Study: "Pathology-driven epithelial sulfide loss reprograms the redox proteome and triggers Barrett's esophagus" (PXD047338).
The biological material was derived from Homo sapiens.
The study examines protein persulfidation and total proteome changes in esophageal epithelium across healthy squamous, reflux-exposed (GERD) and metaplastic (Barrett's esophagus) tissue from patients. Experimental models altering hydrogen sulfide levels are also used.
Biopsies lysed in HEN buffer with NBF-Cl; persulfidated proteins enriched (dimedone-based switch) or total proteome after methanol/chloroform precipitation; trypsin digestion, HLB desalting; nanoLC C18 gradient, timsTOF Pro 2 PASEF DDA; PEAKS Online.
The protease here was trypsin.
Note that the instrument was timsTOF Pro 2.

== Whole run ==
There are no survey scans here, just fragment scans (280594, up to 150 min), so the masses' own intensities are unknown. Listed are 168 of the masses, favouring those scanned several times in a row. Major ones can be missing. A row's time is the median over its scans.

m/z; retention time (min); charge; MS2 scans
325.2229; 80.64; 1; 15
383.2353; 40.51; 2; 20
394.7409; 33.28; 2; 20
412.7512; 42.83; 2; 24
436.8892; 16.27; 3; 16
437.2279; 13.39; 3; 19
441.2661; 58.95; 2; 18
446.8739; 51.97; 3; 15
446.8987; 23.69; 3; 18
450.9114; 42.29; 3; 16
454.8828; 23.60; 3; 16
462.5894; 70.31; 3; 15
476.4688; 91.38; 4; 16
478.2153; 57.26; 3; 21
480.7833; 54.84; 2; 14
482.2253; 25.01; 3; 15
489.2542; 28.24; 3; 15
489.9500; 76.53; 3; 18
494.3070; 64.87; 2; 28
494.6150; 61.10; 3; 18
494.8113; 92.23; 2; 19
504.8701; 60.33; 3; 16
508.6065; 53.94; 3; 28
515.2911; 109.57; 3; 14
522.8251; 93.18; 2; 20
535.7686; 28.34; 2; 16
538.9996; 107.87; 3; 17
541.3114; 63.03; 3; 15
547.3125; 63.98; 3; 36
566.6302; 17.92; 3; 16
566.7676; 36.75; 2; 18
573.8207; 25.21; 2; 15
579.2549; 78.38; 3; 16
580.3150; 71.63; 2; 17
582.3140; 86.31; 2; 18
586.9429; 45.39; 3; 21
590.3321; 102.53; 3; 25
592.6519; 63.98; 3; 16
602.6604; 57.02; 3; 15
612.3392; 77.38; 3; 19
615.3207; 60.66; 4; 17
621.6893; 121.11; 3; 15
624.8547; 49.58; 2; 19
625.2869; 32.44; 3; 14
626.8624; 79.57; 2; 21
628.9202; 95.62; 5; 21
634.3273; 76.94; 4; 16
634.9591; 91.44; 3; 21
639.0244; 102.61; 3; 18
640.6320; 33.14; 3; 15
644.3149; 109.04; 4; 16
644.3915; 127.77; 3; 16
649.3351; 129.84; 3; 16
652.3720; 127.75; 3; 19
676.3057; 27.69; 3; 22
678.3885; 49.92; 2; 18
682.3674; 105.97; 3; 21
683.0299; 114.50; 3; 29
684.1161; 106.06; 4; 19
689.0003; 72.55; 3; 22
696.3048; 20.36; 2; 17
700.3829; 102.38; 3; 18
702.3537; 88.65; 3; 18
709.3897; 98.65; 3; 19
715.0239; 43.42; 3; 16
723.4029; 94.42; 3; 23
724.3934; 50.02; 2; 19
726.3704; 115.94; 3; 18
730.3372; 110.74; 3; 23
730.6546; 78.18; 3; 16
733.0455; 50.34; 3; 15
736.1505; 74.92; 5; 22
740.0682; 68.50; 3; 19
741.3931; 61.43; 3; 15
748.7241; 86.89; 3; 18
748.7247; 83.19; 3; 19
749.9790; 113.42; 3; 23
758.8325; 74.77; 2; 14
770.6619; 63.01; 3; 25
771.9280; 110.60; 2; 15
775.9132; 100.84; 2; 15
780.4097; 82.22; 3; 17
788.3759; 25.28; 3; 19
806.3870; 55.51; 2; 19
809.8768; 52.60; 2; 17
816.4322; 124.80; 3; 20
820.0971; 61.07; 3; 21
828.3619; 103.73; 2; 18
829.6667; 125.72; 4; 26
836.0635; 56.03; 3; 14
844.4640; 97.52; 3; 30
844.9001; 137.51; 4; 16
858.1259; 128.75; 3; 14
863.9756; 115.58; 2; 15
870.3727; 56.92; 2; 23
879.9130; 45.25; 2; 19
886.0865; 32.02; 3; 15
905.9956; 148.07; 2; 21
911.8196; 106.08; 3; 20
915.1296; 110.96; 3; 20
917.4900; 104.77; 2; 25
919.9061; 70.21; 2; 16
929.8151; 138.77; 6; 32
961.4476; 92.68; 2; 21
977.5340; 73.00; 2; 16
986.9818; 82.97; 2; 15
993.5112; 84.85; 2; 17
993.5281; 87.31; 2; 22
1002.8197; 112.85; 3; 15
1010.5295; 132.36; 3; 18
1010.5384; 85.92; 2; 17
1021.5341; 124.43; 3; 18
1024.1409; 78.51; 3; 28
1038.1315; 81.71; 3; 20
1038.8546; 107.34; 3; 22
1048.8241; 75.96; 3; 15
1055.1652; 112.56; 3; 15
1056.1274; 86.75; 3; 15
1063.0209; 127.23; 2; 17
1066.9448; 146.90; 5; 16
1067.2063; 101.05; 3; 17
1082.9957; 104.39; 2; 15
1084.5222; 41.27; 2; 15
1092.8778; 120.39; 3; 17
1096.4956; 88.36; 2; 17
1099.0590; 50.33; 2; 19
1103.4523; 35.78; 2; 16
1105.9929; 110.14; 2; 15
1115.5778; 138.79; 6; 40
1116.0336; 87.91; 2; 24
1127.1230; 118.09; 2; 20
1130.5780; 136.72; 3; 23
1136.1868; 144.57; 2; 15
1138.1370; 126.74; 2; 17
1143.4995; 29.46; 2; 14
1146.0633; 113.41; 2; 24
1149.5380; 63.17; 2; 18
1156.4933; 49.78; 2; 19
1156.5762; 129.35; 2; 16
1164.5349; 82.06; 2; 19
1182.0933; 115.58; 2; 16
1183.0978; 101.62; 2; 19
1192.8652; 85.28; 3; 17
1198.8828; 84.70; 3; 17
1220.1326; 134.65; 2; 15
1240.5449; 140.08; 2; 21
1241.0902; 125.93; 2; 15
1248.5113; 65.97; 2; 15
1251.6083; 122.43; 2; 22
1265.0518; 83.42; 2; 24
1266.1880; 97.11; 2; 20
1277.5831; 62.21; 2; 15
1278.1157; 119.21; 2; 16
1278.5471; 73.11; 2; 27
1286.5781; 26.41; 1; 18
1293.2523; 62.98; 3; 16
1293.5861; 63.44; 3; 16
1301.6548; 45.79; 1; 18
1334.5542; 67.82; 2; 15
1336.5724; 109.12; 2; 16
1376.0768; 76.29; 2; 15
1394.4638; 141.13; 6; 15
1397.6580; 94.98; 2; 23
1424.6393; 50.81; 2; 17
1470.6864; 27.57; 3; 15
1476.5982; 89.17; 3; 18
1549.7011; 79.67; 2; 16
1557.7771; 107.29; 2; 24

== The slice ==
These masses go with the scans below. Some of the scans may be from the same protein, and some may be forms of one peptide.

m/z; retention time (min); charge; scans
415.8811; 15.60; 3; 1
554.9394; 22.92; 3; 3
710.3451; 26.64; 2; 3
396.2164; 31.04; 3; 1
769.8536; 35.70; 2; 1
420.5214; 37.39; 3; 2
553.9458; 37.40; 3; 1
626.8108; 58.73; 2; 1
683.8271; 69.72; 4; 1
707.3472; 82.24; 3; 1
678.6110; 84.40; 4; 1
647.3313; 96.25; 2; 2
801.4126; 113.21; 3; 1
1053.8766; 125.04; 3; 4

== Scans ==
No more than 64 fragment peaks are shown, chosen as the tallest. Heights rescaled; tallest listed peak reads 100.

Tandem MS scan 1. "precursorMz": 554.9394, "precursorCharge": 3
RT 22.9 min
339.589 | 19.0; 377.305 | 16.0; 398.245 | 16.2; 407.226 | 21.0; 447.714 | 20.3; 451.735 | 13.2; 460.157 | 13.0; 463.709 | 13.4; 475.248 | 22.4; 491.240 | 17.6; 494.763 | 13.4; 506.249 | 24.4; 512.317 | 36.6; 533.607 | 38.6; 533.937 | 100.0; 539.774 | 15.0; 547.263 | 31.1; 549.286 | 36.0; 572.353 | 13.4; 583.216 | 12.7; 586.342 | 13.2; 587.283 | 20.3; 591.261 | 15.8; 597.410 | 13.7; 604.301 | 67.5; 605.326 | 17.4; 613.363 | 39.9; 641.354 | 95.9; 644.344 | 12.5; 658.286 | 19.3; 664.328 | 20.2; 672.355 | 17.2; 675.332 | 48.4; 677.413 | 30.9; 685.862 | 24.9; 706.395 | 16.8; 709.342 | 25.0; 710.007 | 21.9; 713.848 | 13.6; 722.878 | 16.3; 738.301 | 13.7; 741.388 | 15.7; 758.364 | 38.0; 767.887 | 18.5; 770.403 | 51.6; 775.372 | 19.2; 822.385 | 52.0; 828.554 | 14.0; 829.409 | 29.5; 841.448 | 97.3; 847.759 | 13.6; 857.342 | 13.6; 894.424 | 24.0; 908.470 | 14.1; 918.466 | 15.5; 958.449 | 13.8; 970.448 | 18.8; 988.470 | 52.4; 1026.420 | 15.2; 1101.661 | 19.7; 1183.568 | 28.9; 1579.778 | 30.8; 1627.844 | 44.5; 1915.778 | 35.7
Peptide: IRELEEAM[Oxidation]AGERDK
ID confidence: 0.99
Also possible: none
From: Lamin-B2 (LMNB2, Q03252)
Fragment ions: b4 = 512.32, prec-CH4SO+++ = 533.61, y5-NH3 = 587.28, y5 = 604.30, a5 = 613.36, b5 = 641.35, y6 = 675.33, b6 = 770.40, y13++ = 775.37, y7 = 822.39, y8-CH4SO = 829.41, b7 = 841.45, y9-CH4SO = 958.45, b8-H2O = 970.45, b8 = 988.47

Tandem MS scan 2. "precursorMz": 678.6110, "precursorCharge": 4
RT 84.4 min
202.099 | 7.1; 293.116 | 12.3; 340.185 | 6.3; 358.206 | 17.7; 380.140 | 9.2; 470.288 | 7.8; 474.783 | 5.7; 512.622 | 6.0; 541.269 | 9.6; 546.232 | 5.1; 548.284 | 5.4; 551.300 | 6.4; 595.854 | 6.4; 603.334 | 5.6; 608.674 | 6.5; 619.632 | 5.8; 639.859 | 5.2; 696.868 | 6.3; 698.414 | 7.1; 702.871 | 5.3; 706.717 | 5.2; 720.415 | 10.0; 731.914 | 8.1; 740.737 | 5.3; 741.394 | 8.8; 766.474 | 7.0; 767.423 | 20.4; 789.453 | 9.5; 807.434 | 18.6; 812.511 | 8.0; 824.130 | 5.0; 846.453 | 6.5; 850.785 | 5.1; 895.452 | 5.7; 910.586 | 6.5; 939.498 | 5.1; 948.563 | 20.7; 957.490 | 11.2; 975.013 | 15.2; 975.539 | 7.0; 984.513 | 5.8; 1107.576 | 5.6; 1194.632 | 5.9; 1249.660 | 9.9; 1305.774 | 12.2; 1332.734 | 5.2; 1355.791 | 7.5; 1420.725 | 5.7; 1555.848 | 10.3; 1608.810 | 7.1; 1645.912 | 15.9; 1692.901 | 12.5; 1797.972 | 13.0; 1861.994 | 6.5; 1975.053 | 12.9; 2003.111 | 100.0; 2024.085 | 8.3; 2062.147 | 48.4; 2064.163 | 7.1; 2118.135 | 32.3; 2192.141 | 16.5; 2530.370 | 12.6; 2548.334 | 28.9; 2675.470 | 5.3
Peptide: YESLTDPSKLDSGKELHINLIPNK
ID confidence: 0.90
Also possible: none
From: Heat shock protein HSP 90-alpha (HSP90AA1, P07900) (or a close relative)
Fragment ions: b2 = 293.12, y3 = 358.21, b3 = 380.14, y8++ = 474.78, y10++ = 595.85, y6 = 698.41, y19+++ = 706.72, y13++ = 731.91, y8 = 948.56, y18 = 2003.11, y19 = 2118.14, y23-H2O = 2530.37, y23 = 2548.33

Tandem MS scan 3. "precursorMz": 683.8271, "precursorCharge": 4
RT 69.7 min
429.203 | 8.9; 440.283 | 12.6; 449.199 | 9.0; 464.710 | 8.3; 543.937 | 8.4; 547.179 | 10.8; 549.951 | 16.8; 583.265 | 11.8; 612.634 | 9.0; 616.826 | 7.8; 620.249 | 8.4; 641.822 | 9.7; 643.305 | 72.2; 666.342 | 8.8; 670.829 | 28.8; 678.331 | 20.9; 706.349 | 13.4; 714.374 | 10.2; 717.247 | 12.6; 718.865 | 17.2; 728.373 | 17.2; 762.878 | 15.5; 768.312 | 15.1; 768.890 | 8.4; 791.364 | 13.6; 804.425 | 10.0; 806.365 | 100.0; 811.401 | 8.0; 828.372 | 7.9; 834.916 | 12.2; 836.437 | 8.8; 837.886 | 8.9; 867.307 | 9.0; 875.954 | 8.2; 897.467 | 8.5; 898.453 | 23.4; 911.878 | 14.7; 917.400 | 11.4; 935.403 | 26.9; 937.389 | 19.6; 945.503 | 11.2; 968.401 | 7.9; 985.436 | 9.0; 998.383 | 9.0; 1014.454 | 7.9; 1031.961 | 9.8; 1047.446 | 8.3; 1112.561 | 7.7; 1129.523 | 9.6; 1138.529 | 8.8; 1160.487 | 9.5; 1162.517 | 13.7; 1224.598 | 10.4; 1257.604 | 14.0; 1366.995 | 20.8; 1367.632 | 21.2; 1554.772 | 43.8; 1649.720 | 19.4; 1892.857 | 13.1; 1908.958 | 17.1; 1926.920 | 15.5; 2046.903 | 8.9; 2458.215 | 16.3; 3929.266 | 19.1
Peptide: TKPIW[Oxidation]TRNPDDITNEEYGEFYK
ID confidence: 0.15
Also possible: TKPIWTRNP[Oxidation]DDITNEEYGEFYK, 0.15
Too few site-determining ions to place the modification firmly.
From: Heat shock protein HSP 90-alpha (HSP90AA1, P07900), if the peptide is right
Fragment ions, taking the likeliest candidate: b4 = 440.28, y5 = 643.31, b11++ = 670.83, b12-NH3++ = 718.87, b13-H2O++ = 768.89, y6 = 806.37, b14++ = 834.92, y15++ = 917.40, y7 = 935.40, y8-NH3 = 1047.45, b19-H2O++ = 1129.52, b19++ = 1138.53, y9-H2O = 1160.49, b13 = 1554.77, b16 = 1926.92

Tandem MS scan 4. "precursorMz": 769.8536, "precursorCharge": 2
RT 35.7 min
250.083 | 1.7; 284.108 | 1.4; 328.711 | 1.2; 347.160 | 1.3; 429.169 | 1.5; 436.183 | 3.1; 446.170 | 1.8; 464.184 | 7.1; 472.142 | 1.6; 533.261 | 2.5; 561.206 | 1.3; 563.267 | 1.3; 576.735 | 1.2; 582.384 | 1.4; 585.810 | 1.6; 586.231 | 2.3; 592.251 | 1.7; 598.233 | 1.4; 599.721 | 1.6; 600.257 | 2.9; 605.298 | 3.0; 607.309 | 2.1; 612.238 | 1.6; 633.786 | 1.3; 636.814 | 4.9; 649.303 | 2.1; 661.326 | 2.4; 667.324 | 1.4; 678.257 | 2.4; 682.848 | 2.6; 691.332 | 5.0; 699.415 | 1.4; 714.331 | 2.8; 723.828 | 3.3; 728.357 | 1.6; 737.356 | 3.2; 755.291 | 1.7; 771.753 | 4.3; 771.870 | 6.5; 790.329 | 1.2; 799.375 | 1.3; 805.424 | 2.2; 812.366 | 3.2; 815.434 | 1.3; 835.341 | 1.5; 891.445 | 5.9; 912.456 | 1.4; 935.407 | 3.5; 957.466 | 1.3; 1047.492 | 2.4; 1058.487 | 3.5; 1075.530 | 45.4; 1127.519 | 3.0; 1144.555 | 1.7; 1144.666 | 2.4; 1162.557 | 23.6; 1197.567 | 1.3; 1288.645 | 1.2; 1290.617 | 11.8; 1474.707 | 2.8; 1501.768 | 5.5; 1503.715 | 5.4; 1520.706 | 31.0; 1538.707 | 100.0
Peptide: M[Oxidation]TQSPSSLSASVGDR
ID confidence: 0.99
Also possible: none
From: Immunoglobulin kappa variable 1-39 (IGKV1-39, P01597) (or a close relative)
Fragment ions: b4-H2O = 446.17, y5 = 533.26, y7 = 691.33, y9 = 891.45, b9 = 935.41, y11 = 1075.53, y12-H2O = 1144.56, y12 = 1162.56, y13 = 1290.62, prec = 1538.71

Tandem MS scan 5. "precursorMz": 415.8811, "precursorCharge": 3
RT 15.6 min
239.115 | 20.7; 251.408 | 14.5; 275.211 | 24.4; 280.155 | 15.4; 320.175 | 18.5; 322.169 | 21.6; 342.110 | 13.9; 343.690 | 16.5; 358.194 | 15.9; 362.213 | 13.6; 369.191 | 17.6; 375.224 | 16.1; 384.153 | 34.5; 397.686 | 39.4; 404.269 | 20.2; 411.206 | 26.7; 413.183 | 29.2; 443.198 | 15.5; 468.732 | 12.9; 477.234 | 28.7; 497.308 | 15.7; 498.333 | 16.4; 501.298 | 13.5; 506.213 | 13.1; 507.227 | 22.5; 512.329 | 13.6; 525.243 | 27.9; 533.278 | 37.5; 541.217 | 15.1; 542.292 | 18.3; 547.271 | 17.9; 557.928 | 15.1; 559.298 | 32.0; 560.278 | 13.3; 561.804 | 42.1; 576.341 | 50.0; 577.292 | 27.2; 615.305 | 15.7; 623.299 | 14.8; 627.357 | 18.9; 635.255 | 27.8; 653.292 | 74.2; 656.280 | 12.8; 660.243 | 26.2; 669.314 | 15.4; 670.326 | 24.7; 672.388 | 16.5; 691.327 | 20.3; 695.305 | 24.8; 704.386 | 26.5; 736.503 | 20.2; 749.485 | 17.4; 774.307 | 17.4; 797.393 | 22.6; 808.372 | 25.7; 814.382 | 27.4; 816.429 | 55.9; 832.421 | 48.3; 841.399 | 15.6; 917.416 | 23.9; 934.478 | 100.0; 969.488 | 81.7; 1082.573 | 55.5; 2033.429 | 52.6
Peptide: YLHQQWDKK
ID confidence: 0.98
Also possible: none
From: DET1- and DDB1-associated protein 1 (DDA1, Q9BW61)
Fragment ions: y2 = 275.21, y5-H2O++ = 343.69, b4-NH3 = 525.24, y8-NH3++ = 533.28, y4-NH3 = 559.30, b5-NH3 = 653.29, b5 = 670.33, y5 = 704.39, y6 = 832.42, y7 = 969.49, y8 = 1082.57

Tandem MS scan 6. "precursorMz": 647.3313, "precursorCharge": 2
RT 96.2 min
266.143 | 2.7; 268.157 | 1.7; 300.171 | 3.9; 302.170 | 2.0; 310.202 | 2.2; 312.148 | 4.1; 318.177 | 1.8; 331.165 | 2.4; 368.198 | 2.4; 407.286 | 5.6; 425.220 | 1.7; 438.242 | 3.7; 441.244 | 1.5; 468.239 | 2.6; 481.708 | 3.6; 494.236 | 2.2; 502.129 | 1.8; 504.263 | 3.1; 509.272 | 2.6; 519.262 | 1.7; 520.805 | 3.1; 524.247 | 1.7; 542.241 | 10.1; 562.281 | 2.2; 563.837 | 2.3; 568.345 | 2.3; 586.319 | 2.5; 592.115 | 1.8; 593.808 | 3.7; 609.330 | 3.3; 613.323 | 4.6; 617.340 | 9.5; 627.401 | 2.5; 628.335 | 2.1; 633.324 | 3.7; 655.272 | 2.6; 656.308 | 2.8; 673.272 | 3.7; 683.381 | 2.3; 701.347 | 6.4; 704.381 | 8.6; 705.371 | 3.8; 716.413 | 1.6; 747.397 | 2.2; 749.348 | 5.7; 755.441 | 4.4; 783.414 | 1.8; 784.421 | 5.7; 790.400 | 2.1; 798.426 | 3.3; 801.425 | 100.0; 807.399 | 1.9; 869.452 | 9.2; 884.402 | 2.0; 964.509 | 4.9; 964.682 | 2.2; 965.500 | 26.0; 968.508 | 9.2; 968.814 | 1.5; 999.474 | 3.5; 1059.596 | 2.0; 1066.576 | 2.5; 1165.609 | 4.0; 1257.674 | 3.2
Peptide: [Acetyl]-SSLYPSLEDLK
ID confidence: 0.99
Also possible: none
From: Syntenin-2 (SDCBP2, Q9H190)
Fragment ions: y5-H2O++ = 300.17, a3 = 302.17, y4 = 504.26, internal PSLED = 542.24, y5 = 617.34, y6 = 704.38, y7-H2O = 783.41, y7-NH3 = 784.42, b7 = 790.40, y7 = 801.43, y8 = 964.51

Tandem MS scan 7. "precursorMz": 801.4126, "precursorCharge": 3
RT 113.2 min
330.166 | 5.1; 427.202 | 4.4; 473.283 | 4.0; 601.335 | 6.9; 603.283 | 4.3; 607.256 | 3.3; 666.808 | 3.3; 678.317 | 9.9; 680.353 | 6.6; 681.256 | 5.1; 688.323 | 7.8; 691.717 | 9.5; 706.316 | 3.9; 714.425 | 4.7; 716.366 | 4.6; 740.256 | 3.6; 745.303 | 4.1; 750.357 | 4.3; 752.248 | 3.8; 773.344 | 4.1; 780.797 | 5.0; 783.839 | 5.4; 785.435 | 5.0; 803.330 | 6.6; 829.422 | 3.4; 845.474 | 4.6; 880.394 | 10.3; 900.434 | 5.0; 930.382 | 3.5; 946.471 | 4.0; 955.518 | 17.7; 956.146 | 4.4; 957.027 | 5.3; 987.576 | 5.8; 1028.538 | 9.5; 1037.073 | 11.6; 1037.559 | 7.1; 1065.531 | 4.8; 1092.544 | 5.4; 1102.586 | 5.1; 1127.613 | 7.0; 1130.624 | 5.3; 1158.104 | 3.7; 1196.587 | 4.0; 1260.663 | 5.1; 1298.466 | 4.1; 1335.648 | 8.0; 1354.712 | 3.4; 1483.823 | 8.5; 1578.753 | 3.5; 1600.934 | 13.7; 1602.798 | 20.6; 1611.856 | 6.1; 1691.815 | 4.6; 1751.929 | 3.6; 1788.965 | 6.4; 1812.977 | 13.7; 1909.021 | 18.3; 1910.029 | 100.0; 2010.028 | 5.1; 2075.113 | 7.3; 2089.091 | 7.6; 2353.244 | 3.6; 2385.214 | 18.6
Peptide: [Acetyl]-SSLYPSLEDLKVDQAIQAQVR
ID confidence: 0.90
Also possible: none
From: Syntenin-2 (SDCBP2, Q9H190)
Fragment ions: b3 = 330.17, y4 = 473.28, y5 = 601.34, y6 = 714.43, y17++ = 955.52, y9 = 1028.54, y10 = 1127.61, y13 = 1483.82, y16 = 1812.98, y17 = 1910.03

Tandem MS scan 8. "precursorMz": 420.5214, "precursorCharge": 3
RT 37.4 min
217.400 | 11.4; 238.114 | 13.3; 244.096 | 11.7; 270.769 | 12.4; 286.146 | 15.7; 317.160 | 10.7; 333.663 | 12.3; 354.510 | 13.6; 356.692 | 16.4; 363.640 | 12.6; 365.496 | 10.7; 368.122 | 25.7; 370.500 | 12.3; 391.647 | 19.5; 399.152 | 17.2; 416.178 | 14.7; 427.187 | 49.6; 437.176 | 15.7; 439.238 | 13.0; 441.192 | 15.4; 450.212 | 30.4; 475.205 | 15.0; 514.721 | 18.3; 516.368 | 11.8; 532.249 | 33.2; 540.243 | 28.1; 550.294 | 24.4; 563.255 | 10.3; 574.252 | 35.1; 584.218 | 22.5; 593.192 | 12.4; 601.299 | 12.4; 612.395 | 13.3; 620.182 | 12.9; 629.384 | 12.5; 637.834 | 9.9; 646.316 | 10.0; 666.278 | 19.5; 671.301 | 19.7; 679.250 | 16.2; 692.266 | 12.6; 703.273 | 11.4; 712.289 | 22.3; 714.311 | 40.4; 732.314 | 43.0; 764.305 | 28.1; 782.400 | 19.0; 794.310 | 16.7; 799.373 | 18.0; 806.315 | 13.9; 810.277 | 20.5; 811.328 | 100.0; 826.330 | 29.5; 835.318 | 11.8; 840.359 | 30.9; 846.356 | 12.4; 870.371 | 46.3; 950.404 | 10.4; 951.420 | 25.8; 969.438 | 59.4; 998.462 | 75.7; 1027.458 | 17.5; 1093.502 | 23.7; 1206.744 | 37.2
Peptide: DQVANSAFVER, carrying an aluminium ion in place of three protons (+23.958 Da) at an undetermined site
ID confidence: 0.90
Also possible: none
From: Heat shock protein HSP 90-alpha (HSP90AA1, P07900)
Fragment ions: b2 = 244.10, y3 = 427.19, y4 = 574.25, y6-H2O = 714.31, y6 = 732.31, y7 = 846.36, y9-H2O = 998.46

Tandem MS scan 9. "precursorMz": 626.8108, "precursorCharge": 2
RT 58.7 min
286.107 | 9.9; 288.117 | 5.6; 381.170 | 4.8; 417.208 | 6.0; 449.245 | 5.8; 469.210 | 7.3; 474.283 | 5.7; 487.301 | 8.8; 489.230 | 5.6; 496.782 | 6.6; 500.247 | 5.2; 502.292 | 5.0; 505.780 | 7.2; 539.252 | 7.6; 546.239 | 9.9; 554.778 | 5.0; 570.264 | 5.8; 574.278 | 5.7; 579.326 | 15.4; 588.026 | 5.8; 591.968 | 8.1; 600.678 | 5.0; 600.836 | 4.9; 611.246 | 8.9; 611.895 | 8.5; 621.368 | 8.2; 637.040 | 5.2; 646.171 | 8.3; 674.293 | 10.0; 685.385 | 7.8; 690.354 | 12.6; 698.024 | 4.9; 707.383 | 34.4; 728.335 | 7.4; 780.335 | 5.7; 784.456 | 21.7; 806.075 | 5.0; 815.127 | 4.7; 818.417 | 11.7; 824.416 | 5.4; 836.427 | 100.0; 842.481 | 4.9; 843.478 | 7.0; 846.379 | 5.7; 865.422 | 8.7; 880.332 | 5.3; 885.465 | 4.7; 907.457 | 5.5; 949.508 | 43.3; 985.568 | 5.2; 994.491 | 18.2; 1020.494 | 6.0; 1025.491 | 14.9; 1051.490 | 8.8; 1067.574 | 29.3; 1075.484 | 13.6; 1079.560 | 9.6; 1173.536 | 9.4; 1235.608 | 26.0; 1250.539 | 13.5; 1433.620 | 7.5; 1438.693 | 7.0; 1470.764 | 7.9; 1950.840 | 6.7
Peptide: SSELEQYLQR
ID confidence: 0.90
Also possible: none
From: Switch-associated protein 70 (SWAP70, Q9UH65)
Fragment ions: b3-H2O = 286.11, b5 = 546.24, y4 = 579.33, b6 = 674.29, y5-NH3 = 690.35, y5 = 707.38, y6-H2O = 818.42, y6 = 836.43, y7 = 949.51

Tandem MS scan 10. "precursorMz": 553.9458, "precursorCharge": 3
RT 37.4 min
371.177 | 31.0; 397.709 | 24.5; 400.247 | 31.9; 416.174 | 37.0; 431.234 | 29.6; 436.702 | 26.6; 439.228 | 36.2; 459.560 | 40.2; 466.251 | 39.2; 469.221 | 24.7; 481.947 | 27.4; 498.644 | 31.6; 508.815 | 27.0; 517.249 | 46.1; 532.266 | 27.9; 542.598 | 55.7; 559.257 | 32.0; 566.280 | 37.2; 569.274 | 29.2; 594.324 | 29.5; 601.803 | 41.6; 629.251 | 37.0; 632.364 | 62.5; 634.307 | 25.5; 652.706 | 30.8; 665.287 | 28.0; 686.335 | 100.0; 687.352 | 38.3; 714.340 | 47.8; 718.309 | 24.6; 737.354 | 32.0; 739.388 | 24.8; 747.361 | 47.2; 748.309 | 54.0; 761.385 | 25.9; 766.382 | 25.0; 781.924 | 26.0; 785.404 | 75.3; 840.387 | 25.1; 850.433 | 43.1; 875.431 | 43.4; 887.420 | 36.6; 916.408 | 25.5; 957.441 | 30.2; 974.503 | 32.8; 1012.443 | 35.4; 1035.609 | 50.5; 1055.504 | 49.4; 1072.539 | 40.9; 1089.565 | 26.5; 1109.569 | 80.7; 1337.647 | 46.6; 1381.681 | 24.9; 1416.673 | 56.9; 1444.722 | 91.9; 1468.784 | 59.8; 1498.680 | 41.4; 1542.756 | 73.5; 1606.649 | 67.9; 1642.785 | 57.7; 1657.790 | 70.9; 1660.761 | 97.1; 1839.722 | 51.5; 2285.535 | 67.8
Peptide: KEAELDVNEELDKK
ID confidence: 0.90
Also possible: none
From: Platelet-activating factor acetylhydrolase IB subunit beta (PAFAH1B1, P43034)
Fragment ions: y5 = 632.36, b6 = 686.34, y13++ = 766.38, b7 = 785.40, y7 = 875.43, y8 = 974.50

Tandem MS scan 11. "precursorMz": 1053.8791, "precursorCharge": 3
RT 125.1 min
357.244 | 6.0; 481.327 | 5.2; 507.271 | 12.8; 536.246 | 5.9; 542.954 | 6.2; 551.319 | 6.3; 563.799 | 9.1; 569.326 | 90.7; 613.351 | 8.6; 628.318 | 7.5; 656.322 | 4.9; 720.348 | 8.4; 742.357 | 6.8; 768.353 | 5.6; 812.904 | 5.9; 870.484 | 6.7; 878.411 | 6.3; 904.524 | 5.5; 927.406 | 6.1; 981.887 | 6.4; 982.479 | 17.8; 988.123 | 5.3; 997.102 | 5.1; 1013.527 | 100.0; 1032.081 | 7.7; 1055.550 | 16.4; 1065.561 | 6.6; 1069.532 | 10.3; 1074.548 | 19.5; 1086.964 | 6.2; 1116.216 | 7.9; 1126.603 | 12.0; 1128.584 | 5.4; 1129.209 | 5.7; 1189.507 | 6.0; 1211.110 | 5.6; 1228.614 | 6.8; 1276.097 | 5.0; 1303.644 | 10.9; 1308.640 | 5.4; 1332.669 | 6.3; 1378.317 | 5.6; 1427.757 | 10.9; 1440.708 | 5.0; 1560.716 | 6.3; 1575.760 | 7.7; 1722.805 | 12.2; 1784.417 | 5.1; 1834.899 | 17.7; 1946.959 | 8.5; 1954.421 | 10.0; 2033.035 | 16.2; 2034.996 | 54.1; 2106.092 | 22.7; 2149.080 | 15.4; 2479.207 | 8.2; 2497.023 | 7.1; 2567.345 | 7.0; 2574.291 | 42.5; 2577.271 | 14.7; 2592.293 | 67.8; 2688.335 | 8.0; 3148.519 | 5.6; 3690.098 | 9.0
Peptide: no confident match

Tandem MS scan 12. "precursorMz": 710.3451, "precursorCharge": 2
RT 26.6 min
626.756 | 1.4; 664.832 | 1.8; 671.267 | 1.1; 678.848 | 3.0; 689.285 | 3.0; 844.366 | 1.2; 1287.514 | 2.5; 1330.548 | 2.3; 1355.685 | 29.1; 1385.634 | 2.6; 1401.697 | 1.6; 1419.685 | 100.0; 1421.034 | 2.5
Peptide: IRELEEAM[Oxidation]AGER
ID confidence: 0.60
Also possible: none
From: Lamin-B2 (LMNB2, Q03252), if the peptide is right
Fragment ions: prec = 1419.69

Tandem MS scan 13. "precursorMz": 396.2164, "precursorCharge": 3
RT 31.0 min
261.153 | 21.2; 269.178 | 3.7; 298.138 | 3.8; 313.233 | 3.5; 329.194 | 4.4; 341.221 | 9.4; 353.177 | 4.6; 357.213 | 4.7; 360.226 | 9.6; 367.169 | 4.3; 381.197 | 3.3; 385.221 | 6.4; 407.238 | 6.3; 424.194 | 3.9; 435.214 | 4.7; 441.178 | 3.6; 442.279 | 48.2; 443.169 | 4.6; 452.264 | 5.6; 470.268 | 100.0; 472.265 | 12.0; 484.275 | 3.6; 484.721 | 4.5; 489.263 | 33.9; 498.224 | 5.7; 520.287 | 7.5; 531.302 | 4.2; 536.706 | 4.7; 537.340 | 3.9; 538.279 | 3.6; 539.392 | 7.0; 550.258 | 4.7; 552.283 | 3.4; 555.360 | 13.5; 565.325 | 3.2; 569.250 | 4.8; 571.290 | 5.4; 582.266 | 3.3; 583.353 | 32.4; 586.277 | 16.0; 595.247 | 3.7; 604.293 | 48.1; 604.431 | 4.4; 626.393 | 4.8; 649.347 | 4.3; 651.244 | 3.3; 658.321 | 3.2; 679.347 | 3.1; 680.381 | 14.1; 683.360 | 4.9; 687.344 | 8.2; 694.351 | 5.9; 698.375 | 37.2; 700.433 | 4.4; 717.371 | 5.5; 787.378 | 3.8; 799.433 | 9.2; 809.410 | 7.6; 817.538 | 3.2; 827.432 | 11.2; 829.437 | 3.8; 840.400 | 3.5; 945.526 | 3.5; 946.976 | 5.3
Peptide: LRAELDEVNK
ID confidence: 0.99
Also possible: none
From: Lamin-B2 (LMNB2, Q03252)
Fragment ions: y2 = 261.15, a3 = 313.23, b3 = 341.22, y3 = 360.23, b4-H2O = 452.26, b4 = 470.27, y4 = 489.26, a5 = 555.36, b5 = 583.35, y5-H2O = 586.28, y5 = 604.29, b6 = 698.38, y6 = 717.37, b7-H2O = 809.41, b7 = 827.43

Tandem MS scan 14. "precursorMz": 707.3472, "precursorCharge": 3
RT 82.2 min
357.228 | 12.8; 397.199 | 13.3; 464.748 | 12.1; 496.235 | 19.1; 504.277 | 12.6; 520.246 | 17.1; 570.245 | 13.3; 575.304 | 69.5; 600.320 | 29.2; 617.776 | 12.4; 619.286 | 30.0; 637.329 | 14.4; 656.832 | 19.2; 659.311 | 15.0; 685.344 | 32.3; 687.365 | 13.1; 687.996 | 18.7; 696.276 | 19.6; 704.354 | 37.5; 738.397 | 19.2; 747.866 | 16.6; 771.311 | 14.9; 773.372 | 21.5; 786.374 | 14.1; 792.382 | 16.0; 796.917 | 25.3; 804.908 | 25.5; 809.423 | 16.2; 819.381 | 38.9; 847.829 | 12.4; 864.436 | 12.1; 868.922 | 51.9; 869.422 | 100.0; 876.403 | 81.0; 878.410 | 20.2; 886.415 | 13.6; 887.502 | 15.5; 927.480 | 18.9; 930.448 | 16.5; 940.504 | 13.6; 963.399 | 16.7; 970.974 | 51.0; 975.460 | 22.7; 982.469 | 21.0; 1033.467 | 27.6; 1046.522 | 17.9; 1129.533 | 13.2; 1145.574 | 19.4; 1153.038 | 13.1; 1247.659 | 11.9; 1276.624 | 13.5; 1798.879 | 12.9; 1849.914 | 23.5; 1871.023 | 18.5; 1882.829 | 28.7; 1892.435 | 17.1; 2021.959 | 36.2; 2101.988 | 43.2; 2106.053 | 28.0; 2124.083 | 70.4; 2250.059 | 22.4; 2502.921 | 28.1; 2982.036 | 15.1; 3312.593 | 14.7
Peptide: VGNIEIKDLM[Dioxidation]VGDEASELR
ID confidence: 0.90
Also possible: none
From: Actin-related protein 2 (ACTR2, P61160)
Fragment ions: b5-NH3 = 496.24, y4 = 504.28, y5 = 575.30, y11-NH3++ = 617.78, y6 = 704.35, y13++ = 747.87, b14++ = 773.37, y7 = 819.38, y15++ = 868.92, y15++ isotope = 869.42, y8 = 876.40, y9 = 975.46, y17++ = 982.47, b10 = 1145.57, y16 = 1849.91

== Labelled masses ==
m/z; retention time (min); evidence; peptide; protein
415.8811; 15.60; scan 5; YLHQQWDKK; DDA1
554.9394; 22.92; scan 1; IRELEEAM[Oxidation]AGERDK; LMNB2
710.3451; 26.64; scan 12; IRELEEAM[Oxidation]AGER (uncertain); LMNB2, if the peptide is right
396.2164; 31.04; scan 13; LRAELDEVNK; LMNB2
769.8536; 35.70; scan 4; M[Oxidation]TQSPSSLSASVGDR; IGKV1-39 (or a close relative)
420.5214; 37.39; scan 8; DQVANSAFVER + an aluminium ion in place of three protons (+23.958 Da) (site open); HSP90AA1
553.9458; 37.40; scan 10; KEAELDVNEELDKK; PAFAH1B1
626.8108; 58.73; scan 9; SSELEQYLQR; SWAP70
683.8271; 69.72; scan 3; TKPIW[Oxidation]TRNPDDITNEEYGEFYK (only a guess); HSP90AA1, if the peptide is right
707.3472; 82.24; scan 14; VGNIEIKDLM[Dioxidation]VGDEASELR; ACTR2
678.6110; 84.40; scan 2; YESLTDPSKLDSGKELHINLIPNK; HSP90AA1 (or a close relative)
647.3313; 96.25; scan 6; [Acetyl]-SSLYPSLEDLK; SDCBP2
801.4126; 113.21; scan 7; [Acetyl]-SSLYPSLEDLKVDQAIQAQVR; SDCBP2
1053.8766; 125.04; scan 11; unknown; -

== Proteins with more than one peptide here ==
- Scans 1 and 13: 2 peptides of Lamin-B2 (LMNB2, Q03252). These scans cover residues 124-133 and 335-348 of its 620 residues. Scan 12 may belong here too.
- Scans 2 and 8: 2 peptides of Heat shock protein HSP 90-alpha (HSP90AA1, P07900). These scans cover residues 61-84 and 500-510 of its 732 residues. 1 of the peptides could also come from a close relative. Scan 3 may belong here too.
- Scans 6 and 7: 2 peptides of Syntenin-2 (SDCBP2, Q9H190). These scans cover residues 2-22 of its 292 residues.